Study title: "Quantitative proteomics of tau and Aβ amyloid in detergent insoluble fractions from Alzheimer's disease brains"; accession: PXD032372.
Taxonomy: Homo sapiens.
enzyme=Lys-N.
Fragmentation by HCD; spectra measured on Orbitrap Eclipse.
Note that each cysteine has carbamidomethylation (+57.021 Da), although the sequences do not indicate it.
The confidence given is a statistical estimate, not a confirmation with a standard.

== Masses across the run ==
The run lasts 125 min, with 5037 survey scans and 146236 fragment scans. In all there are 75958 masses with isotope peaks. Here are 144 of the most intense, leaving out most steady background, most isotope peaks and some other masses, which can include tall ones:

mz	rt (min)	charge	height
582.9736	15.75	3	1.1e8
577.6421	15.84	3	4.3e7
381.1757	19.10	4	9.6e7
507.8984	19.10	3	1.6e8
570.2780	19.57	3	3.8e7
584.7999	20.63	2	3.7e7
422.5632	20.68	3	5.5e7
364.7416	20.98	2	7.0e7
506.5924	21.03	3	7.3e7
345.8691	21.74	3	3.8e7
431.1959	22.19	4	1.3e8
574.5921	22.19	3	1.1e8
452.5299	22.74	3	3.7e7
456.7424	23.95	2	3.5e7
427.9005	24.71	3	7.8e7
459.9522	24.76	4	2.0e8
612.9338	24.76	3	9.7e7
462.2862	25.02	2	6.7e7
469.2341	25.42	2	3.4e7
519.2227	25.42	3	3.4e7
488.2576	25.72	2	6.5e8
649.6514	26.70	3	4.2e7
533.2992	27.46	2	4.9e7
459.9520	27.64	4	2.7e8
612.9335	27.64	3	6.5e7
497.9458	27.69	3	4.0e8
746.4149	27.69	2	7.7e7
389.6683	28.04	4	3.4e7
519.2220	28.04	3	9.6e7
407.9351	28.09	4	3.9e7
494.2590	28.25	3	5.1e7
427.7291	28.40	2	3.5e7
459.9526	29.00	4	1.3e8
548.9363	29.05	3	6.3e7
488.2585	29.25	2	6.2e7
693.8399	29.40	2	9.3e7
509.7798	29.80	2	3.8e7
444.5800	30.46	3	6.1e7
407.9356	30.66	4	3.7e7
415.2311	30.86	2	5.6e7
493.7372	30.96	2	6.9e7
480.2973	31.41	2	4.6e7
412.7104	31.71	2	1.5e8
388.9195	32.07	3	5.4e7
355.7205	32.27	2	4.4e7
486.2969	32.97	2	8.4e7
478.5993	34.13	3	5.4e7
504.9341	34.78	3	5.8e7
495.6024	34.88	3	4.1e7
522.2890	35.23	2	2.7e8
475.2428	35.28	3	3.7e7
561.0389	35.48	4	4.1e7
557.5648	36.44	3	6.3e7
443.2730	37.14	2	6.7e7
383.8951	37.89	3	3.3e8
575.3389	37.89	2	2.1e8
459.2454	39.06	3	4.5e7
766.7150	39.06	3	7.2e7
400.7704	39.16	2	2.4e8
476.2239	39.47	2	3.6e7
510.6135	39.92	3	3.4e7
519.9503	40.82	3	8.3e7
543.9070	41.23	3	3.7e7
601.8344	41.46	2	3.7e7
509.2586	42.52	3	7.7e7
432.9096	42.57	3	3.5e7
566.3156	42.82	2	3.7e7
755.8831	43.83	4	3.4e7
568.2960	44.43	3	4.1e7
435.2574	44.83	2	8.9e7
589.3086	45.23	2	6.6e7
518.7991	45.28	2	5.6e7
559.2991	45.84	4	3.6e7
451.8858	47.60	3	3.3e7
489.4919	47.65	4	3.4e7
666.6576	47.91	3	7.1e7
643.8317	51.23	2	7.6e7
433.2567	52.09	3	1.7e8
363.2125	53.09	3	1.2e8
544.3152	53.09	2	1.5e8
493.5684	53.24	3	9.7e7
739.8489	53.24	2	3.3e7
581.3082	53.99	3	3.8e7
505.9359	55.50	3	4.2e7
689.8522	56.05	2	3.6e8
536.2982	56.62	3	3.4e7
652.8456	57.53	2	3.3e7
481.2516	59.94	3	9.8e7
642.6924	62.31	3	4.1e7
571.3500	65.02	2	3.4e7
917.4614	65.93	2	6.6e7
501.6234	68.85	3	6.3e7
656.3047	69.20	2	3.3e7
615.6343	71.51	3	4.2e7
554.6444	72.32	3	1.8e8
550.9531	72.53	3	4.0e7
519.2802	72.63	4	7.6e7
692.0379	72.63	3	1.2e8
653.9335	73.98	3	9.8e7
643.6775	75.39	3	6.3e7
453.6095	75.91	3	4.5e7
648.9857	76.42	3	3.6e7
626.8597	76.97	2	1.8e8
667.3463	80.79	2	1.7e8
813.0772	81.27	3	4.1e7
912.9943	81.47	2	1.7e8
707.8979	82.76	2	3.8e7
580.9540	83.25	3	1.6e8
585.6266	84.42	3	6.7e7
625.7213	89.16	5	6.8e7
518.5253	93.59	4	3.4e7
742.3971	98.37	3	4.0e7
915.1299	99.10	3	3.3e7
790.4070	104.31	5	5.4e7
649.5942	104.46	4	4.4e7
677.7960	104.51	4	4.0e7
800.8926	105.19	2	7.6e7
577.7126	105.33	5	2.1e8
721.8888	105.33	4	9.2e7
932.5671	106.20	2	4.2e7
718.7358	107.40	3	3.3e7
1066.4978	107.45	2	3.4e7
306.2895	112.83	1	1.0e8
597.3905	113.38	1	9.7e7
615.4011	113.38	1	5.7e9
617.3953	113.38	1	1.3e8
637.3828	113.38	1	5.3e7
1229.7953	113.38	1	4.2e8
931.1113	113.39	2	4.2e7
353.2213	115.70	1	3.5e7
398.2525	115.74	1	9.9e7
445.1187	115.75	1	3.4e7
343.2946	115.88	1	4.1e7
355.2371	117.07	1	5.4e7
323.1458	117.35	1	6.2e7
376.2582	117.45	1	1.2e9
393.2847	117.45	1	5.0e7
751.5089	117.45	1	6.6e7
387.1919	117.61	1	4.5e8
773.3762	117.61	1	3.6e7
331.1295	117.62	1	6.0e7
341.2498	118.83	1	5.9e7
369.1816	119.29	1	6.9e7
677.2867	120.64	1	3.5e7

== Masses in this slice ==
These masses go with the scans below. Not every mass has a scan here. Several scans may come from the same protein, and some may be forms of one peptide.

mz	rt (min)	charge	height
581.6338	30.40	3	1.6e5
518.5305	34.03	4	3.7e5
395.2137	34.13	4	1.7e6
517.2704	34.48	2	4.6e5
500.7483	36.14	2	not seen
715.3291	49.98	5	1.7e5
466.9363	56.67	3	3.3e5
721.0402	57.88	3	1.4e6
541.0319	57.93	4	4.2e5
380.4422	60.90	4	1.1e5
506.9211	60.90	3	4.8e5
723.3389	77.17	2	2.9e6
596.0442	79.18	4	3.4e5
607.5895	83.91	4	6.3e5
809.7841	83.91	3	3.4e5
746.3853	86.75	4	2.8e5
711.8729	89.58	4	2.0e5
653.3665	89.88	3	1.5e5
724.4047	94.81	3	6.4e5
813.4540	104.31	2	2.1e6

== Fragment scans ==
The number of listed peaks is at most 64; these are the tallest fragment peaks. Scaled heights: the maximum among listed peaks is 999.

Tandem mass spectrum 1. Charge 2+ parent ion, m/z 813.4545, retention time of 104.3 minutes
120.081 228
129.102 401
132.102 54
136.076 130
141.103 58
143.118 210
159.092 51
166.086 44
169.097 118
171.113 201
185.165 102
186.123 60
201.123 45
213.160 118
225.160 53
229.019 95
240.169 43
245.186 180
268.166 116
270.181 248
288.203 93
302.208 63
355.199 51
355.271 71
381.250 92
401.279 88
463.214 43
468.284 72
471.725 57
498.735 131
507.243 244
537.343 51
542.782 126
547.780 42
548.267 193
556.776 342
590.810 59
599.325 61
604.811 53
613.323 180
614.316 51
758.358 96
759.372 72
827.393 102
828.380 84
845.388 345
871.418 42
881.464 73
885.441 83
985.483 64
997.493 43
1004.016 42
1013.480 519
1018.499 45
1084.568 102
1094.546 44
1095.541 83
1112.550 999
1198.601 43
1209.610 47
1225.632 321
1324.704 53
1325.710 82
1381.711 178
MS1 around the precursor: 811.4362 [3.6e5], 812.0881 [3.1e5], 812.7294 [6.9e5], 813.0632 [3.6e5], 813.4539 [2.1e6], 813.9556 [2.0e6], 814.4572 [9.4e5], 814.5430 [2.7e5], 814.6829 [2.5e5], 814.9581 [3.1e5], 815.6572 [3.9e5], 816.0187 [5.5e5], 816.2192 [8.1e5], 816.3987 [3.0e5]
Fragment ions: 132.102 -> y1, 141.103 -> PA-CO internal, 143.118 -> AV-CO internal, 169.097 -> PA internal, 171.113 -> AV internal, 185.165 -> VI-CO internal, 201.123 -> LS internal, 213.160 -> VI internal, 245.186 -> y2, 268.166 -> PAV internal, 270.181 -> IVG internal, 302.208 -> y3, 355.199 -> SPAV internal, 381.250 -> PAVI internal, 401.279 -> y4, 463.214 -> b9-NH3++, 471.725 -> b9++, 498.735 -> b10-NH3++, 507.243 -> b10++, 547.780 -> b11-H2O++, 548.267 -> b11-NH3++, 556.776 -> b11++, 604.811 -> b12-NH3++, 613.323 -> b12++, 758.358 -> b7, 827.393 -> b8-H2O, 845.388 -> b8, 985.483 -> a10, 1013.480 -> b10, 1094.546 -> b11-H2O, 1112.550 -> b11, 1225.632 -> b12, 1324.704 -> b13, 1325.710 -> b13 isotope, 1381.711 -> b14
Proposed peptide: KNAGNCLSPAVIVGLL
Estimated probability: 99%
From: D-3-phosphoglycerate dehydrogenase (PHGDH, O43175)

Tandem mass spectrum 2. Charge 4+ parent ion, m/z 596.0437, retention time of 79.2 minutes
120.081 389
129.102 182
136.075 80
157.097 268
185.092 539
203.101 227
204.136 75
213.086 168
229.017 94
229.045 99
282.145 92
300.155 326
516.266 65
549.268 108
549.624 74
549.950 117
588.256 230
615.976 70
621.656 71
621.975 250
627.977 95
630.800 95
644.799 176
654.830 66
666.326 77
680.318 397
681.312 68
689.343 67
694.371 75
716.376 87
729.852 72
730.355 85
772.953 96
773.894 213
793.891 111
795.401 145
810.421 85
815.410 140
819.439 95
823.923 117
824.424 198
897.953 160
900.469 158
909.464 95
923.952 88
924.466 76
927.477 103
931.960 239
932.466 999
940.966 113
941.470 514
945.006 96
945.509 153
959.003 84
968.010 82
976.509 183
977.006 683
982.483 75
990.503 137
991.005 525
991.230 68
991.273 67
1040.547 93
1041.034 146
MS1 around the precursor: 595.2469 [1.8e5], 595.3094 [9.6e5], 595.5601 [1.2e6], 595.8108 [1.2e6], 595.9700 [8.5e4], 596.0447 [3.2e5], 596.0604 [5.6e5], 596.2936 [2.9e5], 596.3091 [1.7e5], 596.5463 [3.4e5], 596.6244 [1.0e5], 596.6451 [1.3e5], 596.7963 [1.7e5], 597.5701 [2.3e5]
Fragment ions: 120.081 -> immonium F, 204.136 -> y2, 549.268 -> y5, 588.256 -> b10++, 644.799 -> b11++, 680.318 -> b12++, 729.852 -> b13++, 730.355 -> b13++ isotope, 793.891 -> b14++, 795.401 -> y7
Proposed peptide: KEAQSRCGEEIAVQFVDMVKG
Estimated probability: 90%
From: D-3-phosphoglycerate dehydrogenase (PHGDH, O43175)

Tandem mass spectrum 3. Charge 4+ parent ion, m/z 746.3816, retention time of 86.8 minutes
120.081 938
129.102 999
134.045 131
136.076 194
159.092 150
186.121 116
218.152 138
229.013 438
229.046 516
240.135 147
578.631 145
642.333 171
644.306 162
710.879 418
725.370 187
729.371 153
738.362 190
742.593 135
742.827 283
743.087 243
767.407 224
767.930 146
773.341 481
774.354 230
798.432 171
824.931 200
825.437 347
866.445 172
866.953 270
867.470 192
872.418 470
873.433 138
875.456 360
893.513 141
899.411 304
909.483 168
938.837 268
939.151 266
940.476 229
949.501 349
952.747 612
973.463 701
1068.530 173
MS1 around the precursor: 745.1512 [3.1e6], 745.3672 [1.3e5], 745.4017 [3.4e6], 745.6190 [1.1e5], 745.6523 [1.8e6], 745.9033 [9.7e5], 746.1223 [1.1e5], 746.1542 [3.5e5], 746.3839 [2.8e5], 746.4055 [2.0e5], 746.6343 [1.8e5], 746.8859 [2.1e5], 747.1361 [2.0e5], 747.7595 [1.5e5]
Fragment ions: 120.081 -> b2-H2O++, 134.045 -> y1, 240.135 -> b2-NH3, 644.306 -> y5, 710.879 -> b13++, 773.341 -> y6, 824.931 -> b15++, 825.437 -> b15++ isotope, 866.445 -> b16-H2O++, 866.953 -> b16-NH3++, 872.418 -> y7, 873.433 -> y15-NH3++, 875.456 -> b16++, 940.476 -> b17-NH3++, 973.463 -> y8, 1068.530 -> y9-H2O
Proposed peptide: KQPLGDPERQATVLDTFLTVERPQED
Estimated probability: 90%
From: Dysbindin domain-containing protein 1 (DBNDD1, Q9H9R9)

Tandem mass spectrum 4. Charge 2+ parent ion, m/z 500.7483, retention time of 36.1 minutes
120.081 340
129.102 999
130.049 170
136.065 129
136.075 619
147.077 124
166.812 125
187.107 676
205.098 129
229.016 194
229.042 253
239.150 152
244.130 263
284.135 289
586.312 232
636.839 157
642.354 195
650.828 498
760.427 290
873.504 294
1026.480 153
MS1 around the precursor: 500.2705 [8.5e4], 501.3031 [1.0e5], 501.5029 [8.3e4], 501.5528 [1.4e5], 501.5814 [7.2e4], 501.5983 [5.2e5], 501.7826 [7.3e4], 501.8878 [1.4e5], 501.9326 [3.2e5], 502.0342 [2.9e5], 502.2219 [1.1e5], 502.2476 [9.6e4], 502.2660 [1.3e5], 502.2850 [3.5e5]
Fragment ions: no assignments
Proposed peptide: unassigned

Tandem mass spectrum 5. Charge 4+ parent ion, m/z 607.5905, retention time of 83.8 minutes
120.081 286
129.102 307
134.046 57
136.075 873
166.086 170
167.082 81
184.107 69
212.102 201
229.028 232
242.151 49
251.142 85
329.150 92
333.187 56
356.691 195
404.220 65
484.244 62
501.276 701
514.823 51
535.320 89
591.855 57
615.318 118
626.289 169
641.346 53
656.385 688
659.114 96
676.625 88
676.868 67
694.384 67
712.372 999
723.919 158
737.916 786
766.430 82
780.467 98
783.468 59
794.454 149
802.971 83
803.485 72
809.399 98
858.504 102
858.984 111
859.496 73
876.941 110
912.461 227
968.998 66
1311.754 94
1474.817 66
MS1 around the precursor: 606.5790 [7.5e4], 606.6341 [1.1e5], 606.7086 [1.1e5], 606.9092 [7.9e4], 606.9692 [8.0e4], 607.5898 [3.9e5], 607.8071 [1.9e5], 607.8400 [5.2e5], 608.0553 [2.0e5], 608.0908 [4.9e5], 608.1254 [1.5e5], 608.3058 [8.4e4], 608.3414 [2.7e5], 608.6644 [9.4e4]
Fragment ions: 136.075 -> immonium Y, 184.107 -> PN-CO internal, 212.102 -> PN internal, 242.151 -> LQ internal, 251.142 -> y5++, 333.187 -> y3, 356.691 -> y7++, 404.220 -> y4, 484.244 -> y5-NH3, 501.276 -> y5, 535.320 -> b10++, 591.855 -> b11++, 615.318 -> y6, 656.385 -> b12++, 712.372 -> y7, 737.916 -> b13++, 794.454 -> b14++, 1311.754 -> b12, 1474.817 -> b13
Proposed peptide: KAVTEVLARTIEYLQPNPASRA
Estimated probability: 90%
From: Endophilin-A2 (SH3GL1, Q99961)

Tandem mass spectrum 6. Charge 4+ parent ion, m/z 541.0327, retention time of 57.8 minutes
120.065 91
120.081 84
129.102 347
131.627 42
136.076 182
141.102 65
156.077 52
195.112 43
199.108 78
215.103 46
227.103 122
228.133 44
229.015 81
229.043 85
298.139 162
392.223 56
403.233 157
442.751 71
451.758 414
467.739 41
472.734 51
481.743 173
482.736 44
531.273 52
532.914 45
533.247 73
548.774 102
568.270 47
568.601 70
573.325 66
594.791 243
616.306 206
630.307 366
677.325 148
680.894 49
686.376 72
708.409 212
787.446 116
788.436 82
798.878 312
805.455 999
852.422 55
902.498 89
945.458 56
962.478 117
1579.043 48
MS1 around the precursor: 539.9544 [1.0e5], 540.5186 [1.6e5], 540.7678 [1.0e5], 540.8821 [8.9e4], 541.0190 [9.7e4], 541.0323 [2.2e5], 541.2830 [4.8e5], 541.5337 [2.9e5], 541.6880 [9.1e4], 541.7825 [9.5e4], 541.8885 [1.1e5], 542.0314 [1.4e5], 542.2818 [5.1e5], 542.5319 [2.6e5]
Fragment ions: 120.065 -> y1, 120.081 -> immonium F, 136.076 -> immonium Y, 195.112 -> PP internal, 199.108 -> PE-CO internal, 227.103 -> PE internal, 298.139 -> PEA internal, 403.233 -> y7++, 442.751 -> y8-H2O++, 451.758 -> y8++, 472.734 -> b8-H2O++, 481.743 -> b8++, 594.791 -> b10++, 630.307 -> b11++, 708.409 -> y6, 787.446 -> y7-H2O, 788.436 -> y7-NH3, 805.455 -> y7, 902.498 -> y8, 945.458 -> b8-NH3, 962.478 -> b8
Proposed peptide: KVECGPKYPEAPPSVRFVT
Estimated probability: 90%
From: Ubiquitin-conjugating enzyme E2 variant 2 (UBE2V2, Q15819)

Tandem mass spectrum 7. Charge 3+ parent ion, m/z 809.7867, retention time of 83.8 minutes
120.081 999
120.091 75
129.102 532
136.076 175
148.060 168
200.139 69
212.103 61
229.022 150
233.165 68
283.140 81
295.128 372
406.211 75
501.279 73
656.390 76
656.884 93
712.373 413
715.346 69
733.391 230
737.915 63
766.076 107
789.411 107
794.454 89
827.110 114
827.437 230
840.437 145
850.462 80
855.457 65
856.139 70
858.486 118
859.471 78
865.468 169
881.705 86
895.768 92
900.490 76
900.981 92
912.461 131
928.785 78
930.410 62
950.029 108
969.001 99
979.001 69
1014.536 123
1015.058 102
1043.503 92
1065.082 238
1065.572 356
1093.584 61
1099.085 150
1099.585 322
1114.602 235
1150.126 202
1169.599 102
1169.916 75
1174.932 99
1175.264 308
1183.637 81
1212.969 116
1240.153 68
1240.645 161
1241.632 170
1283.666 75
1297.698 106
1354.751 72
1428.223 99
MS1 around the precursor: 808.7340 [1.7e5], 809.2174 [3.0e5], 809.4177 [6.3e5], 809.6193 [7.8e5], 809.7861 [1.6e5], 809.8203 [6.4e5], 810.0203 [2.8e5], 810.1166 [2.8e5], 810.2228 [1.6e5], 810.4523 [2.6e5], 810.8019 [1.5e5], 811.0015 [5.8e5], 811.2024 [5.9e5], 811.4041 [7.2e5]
Same neutral mass as scan 5, at another charge and at about the same time. Shared peaks include that scan's b12++, b13++, b14++, y5 and y7.
Fragment ions: 136.076 -> immonium Y, 200.139 -> b2, 283.140 -> NPA internal, 501.279 -> y5, 656.390 -> b12++, 712.373 -> y7, 737.915 -> b13++, 794.454 -> b14++, 840.437 -> y8, 858.486 -> b15++, 900.490 -> y16++, 950.029 -> y17++, 1014.536 -> y18++, 1065.082 -> y19++, 1114.602 -> y20++, 1150.126 -> y21++
Proposed peptide: KAVTEVLARTIEYLQPNPASRA
Estimated probability: 90%
From: Endophilin-A2 (SH3GL1, Q99961)

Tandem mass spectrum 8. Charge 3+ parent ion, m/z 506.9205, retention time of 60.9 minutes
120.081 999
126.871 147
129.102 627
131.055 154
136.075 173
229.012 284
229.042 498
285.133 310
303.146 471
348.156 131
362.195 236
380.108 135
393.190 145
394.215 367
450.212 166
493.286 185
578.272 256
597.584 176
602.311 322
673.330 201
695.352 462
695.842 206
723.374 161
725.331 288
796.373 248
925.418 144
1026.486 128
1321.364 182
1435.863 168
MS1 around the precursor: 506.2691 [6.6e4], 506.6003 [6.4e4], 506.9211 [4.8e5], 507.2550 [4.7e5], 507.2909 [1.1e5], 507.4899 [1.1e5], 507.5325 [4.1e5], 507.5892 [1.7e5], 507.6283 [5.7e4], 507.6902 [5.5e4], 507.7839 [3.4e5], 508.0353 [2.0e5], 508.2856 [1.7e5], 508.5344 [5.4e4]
Fragment ions: 120.081 -> b2-H2O++, 285.133 -> y2-H2O, 303.146 -> y2, 348.156 -> EAF internal, 362.195 -> b6++, 394.215 -> b3, 450.212 -> y3, 493.286 -> b4, 578.272 -> y4, 695.842 -> y11++, 723.374 -> b6, 725.331 -> y5, 796.373 -> y6, 925.418 -> y7, 1026.486 -> y8
Proposed peptide: KQHVTEAFQFHF
Estimated probability: 99%
From: D-3-phosphoglycerate dehydrogenase (PHGDH, O43175)

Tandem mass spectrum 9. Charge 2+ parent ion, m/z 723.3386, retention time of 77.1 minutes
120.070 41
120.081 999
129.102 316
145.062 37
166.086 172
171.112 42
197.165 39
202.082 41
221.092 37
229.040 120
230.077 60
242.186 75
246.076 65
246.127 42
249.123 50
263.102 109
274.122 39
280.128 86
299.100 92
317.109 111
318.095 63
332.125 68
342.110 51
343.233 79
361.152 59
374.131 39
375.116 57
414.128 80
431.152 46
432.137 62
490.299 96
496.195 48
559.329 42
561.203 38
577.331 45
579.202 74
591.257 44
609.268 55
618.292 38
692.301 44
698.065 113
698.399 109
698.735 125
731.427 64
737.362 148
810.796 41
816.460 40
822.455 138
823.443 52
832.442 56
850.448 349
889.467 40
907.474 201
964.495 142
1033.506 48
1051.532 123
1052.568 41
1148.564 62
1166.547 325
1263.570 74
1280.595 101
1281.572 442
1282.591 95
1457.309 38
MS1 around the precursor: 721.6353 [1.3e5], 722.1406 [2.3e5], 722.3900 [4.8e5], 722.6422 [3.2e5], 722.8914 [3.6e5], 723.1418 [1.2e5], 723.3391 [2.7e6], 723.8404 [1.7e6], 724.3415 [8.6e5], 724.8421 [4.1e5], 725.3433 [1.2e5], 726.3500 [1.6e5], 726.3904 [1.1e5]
Fragment ions: 120.081 -> immonium F, 145.062 -> GS internal, 166.086 -> y1, 171.112 -> LG internal, 202.082 -> GGS internal, 230.077 -> DN internal, 242.186 -> b2, 246.127 -> CL-CO internal, 249.123 -> TF internal, 263.102 -> y2-NH3, 274.122 -> CL internal, 280.128 -> y2, 299.100 -> SDN-H2O internal, 317.109 -> SDN internal, 343.233 -> b3, 361.152 -> SCL internal, 374.131 -> GSDN internal, 490.299 -> b4, 559.329 -> b5-H2O, 577.331 -> b5, 579.202 -> y6-NH3, 737.362 -> b6, 822.455 -> a7, 832.442 -> b7-H2O, 850.448 -> b7, 889.467 -> b8-H2O, 907.474 -> b8, 964.495 -> b9, 1033.506 -> b10-H2O, 1051.532 -> b10, 1166.547 -> b11, 1263.570 -> b12-NH3, 1280.595 -> b12
Proposed peptide: KLTFSCLGGSDNF
Estimated probability: 99%
From: Prostaglandin E synthase 3 (PTGES3, Q15185)

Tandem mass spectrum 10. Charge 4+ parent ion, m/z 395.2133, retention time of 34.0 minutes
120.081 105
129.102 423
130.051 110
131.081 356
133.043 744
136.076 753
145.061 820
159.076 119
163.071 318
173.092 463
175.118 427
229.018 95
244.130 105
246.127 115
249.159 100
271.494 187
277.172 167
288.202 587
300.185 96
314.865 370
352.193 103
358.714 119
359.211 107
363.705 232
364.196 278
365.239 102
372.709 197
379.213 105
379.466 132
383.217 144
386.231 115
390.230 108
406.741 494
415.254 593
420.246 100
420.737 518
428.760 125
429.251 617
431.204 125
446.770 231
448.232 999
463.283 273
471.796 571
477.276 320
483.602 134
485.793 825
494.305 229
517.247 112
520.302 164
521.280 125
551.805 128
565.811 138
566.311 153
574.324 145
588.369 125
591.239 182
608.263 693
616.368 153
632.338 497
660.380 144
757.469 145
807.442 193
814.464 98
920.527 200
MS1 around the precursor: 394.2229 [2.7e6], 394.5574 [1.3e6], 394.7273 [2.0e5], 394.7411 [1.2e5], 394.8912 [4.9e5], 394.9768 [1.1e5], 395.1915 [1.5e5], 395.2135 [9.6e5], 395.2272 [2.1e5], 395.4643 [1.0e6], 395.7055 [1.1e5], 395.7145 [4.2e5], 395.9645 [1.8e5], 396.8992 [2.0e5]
Fragment ions: 133.043 -> immonium C(cam), 175.118 -> y1, 288.202 -> y2, 363.705 -> b6-H2O++, 364.196 -> b6-NH3++, 372.709 -> b6++, 420.246 -> b7-H2O++, 420.737 -> b7-NH3++, 429.251 -> b7++, 431.204 -> y3-NH3, 448.232 -> y3, 477.276 -> b8-NH3++, 485.793 -> b8++, 565.811 -> b9++, 566.311 -> b9++ isotope, 591.239 -> y4-NH3, 608.263 -> y4
Proposed peptide: KRTDRSILCCLR
Estimated probability: 99%
From: Prostaglandin E synthase 3 (PTGES3, Q15185)

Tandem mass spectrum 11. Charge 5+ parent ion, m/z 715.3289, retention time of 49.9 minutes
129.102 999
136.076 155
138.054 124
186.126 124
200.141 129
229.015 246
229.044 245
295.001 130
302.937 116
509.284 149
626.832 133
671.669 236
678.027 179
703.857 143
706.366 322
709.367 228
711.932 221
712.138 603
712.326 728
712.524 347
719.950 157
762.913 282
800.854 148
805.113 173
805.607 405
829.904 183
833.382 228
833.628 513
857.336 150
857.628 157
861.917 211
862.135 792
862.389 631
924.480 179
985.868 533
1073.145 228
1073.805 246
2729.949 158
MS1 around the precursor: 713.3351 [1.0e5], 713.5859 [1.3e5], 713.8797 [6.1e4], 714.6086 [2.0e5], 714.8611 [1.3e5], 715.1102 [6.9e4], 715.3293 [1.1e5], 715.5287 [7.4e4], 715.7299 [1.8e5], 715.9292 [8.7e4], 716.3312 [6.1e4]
Fragment ions: no assignments
Proposed peptide: unassigned

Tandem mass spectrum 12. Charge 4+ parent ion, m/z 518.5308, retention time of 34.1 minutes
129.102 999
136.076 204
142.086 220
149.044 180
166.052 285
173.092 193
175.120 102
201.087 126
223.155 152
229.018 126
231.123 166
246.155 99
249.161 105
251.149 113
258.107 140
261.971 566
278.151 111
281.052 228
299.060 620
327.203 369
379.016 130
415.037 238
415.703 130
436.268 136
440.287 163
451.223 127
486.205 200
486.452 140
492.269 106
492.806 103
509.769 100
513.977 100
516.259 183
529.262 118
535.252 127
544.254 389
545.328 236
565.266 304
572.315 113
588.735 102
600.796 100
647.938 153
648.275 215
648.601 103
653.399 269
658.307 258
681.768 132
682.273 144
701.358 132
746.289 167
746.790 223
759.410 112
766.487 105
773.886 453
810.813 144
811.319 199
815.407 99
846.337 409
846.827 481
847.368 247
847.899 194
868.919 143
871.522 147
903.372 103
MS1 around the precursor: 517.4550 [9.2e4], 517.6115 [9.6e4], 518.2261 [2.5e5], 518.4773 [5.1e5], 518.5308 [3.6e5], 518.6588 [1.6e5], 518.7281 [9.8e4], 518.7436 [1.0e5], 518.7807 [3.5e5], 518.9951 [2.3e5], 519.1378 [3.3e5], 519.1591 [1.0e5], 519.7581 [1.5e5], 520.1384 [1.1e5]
Fragment ions: 278.151 -> b5-NH3++, 415.703 -> b7++, 436.268 -> y8++, 451.223 -> b8++, 492.806 -> y9++, 535.252 -> b10-H2O++, 544.254 -> b10++, 545.328 -> y5, 572.315 -> b5, 600.796 -> b11++, 701.358 -> b6, 871.522 -> y8
Proposed peptide: KRSAEEEAADLPTKPTKIS
Estimated probability: 90%
From: PEST proteolytic signal-containing nuclear protein (PCNP, Q8WW12)

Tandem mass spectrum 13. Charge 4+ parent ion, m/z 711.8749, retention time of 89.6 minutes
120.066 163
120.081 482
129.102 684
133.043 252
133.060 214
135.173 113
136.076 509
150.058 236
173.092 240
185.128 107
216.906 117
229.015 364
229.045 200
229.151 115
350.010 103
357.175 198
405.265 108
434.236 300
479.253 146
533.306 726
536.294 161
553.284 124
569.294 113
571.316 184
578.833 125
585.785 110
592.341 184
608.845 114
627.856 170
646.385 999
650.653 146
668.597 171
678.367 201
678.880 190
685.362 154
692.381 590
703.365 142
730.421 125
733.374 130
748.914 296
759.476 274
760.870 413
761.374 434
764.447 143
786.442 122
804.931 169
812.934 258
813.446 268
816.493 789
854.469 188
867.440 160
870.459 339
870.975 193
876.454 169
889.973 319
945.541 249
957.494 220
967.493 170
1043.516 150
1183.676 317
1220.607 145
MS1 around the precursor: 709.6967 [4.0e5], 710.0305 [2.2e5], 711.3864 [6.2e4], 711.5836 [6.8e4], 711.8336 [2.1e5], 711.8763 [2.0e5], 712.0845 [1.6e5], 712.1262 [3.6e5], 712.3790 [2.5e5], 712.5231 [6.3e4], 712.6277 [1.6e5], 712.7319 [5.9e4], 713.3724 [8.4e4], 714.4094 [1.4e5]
Fragment ions: 120.066 -> y1, 120.081 -> b2-H2O++, 133.043 -> immonium C(cam), 173.092 -> y2-H2O, 185.128 -> IA internal, 357.175 -> LQD internal, 434.236 -> y4, 479.253 -> b8++, 533.306 -> y5, 553.284 -> y10++, 571.316 -> b5, 592.341 -> b10++, 627.856 -> b11++, 646.385 -> y6, 692.381 -> b12++, 748.914 -> b13++, 759.476 -> y7, 812.934 -> b14++, 816.493 -> y8, 870.459 -> b15++, 945.541 -> y9, 957.494 -> b8, 1043.516 -> b18++, 1183.676 -> b10, 1220.607 -> y11
Proposed peptide: KQNLSKEELIAELQDCEGLIVRSAT
Estimated probability: 99%
From: D-3-phosphoglycerate dehydrogenase (PHGDH, O43175)

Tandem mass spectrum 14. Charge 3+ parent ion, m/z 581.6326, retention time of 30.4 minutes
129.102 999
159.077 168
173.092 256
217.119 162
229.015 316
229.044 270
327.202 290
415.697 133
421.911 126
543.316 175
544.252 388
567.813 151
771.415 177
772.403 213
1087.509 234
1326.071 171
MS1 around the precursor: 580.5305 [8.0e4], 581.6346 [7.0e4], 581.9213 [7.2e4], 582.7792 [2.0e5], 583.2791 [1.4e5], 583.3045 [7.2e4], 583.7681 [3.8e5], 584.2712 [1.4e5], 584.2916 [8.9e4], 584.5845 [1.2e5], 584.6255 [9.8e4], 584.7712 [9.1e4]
Against scan 12, the neutral mass is about 328.22 Da lighter. Recurring here: that scan's b7++ and b10++. Moved by the same mass: scan 12's y8 to 543.316 (y5 here).
Fragment ions: 217.119 -> y2, 327.202 -> y3-H2O, 415.697 -> b7++, 543.316 -> y5, 544.252 -> b10++, 771.415 -> y7, 1087.509 -> b10
Proposed peptide: KRSAEEEAADLPTKPT
Estimated probability: 90%
From: PEST proteolytic signal-containing nuclear protein (PCNP, Q8WW12)

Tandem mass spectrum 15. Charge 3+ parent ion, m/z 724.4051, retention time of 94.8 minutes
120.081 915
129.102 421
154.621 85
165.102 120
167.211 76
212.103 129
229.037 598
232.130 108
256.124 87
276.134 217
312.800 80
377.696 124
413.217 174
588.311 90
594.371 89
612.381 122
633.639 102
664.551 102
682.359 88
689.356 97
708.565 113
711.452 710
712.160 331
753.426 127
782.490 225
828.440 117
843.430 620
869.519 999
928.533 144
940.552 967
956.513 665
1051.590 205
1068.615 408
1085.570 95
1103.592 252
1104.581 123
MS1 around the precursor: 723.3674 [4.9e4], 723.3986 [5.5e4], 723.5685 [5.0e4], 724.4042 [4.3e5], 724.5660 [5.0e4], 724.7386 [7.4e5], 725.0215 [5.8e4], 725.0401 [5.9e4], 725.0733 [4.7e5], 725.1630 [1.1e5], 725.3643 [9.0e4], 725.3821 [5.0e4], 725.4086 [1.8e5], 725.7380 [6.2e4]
Fragment ions: 120.081 -> immonium F, 212.103 -> PN internal, 232.130 -> y2, 276.134 -> FQ internal, 377.696 -> b7-H2O++, 413.217 -> b8-H2O++, 588.311 -> b5, 594.371 -> PRILN internal, 711.452 -> y6, 782.490 -> y7, 843.430 -> b8, 869.519 -> y8, 940.552 -> y9, 956.513 -> b9, 1051.590 -> y10-NH3, 1068.615 -> y10, 1085.570 -> b10-H2O, 1103.592 -> b10
Proposed peptide: KFTPNPSAIFQASAPRILNV
Estimated probability: 90%
From: MAP6 domain-containing protein 1 (MAP6D1, Q9H9H5)

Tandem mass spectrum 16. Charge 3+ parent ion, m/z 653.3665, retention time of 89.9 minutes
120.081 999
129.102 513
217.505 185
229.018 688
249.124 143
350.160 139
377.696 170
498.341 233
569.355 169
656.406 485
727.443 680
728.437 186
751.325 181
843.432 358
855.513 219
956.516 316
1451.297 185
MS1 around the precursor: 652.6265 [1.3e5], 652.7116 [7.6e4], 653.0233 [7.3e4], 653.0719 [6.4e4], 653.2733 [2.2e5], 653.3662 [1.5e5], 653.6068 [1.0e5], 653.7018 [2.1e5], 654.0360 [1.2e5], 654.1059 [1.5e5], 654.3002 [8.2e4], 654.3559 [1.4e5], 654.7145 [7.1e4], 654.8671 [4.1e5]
Against scan 15, the neutral mass is about 213.12 Da lighter. Shared peaks include scan 15's b8 and b9. Moved by the same mass: that scan's y6 to 498.341 (y4 here), y8 to 656.406 (y6 here), y9 to 727.443 (y7 here).
Fragment ions: 120.081 -> immonium F, 249.124 -> FT internal, 377.696 -> b7-H2O++, 498.341 -> y4, 656.406 -> y6, 727.443 -> y7, 843.432 -> b8, 956.516 -> b9
Proposed peptide: KFTPNPSAIFQASAPRIL
Estimated probability: 90%
From: MAP6 domain-containing protein 1 (MAP6D1, Q9H9H5)

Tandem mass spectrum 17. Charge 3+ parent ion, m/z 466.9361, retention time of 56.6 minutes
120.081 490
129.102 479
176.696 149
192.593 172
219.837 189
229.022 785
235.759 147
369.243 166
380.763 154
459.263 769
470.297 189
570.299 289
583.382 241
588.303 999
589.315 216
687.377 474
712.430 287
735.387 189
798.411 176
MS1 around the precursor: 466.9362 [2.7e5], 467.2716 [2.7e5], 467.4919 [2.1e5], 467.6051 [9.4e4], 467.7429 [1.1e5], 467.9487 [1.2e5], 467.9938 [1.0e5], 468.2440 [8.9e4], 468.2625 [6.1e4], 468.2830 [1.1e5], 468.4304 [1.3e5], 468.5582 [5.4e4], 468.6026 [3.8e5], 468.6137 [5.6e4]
Fragment ions: 459.263 -> y4, 470.297 -> b4, 570.299 -> y5-H2O, 583.382 -> b5, 588.303 -> y5, 687.377 -> y6, 712.430 -> b6, 798.411 -> y7-H2O
Proposed peptide: KIVELEVENRGL
Estimated probability: 90%
From: Microtubule cross-linking factor 3 (MTCL3, Q5TF21) (or a close relative)

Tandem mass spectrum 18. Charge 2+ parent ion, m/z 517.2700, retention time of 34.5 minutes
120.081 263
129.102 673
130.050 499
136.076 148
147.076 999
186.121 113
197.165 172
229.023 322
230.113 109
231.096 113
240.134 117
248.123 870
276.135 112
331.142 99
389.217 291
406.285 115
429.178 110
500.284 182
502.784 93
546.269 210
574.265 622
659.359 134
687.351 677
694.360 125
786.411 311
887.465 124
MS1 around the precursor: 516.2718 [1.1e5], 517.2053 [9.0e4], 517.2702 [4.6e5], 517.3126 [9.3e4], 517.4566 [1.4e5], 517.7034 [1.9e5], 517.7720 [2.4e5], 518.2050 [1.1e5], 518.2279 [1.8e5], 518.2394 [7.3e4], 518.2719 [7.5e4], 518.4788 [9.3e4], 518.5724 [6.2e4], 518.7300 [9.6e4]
Fragment ions: 130.050 -> y1-NH3, 147.076 -> y1, 230.113 -> y2-H2O, 231.096 -> y2-NH3, 248.123 -> y2, 331.142 -> CAV internal, 546.269 -> a5, 574.265 -> b5, 687.351 -> b6, 786.411 -> b7, 887.465 -> b8
Proposed peptide: KDCAVIVTQ
Estimated probability: 99%
From: Proteasome subunit alpha type-6 (PSMA6, P60900)

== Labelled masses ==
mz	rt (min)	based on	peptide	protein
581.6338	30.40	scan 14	KRSAEEEAADLPTKPT	PCNP
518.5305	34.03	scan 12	KRSAEEEAADLPTKPTKIS	PCNP
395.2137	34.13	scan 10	KRTDRSILCCLR	PTGES3
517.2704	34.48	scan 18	KDCAVIVTQ	PSMA6
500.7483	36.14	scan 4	unassigned	-
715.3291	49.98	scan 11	unassigned	-
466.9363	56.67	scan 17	KIVELEVENRGL	MTCL3 (or a close relative)
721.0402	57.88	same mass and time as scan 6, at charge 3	KVECGPKYPEAPPSVRFVT	UBE2V2
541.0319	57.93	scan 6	KVECGPKYPEAPPSVRFVT	UBE2V2
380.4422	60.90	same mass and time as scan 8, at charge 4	KQHVTEAFQFHF	PHGDH
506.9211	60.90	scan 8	KQHVTEAFQFHF	PHGDH
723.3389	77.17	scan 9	KLTFSCLGGSDNF	PTGES3
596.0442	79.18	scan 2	KEAQSRCGEEIAVQFVDMVKG	PHGDH
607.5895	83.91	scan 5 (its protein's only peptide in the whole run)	KAVTEVLARTIEYLQPNPASRA	SH3GL1 (rests on one peptide)
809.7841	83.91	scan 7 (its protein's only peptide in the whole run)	KAVTEVLARTIEYLQPNPASRA	SH3GL1 (rests on one peptide)
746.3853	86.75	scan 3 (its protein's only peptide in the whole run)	KQPLGDPERQATVLDTFLTVERPQED	DBNDD1 (rests on one peptide)
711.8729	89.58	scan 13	KQNLSKEELIAELQDCEGLIVRSAT	PHGDH
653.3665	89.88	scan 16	KFTPNPSAIFQASAPRIL	MAP6D1
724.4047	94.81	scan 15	KFTPNPSAIFQASAPRILNV	MAP6D1
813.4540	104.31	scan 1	KNAGNCLSPAVIVGLL	PHGDH

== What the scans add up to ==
- Scans 1, 2, 8 and 13: 4 peptides of D-3-phosphoglycerate dehydrogenase (PHGDH, O43175). These scans cover residues 33-57, 289-309, 364-379 and 522-533 of its 533 residues.
- Scans 9 and 10: 2 peptides of Prostaglandin E synthase 3 (PTGES3, Q15185). These scans cover residues 35-47 and 67-78 of its 160 residues.
- Scans 12 and 14: 2 peptides of PEST proteolytic signal-containing nuclear protein (PCNP, Q8WW12). These scans cover residues 51-69 of its 178 residues.
- Scans 15 and 16: 2 peptides of MAP6 domain-containing protein 1 (MAP6D1, Q9H9H5). These scans cover residues 180-199 of its 199 residues.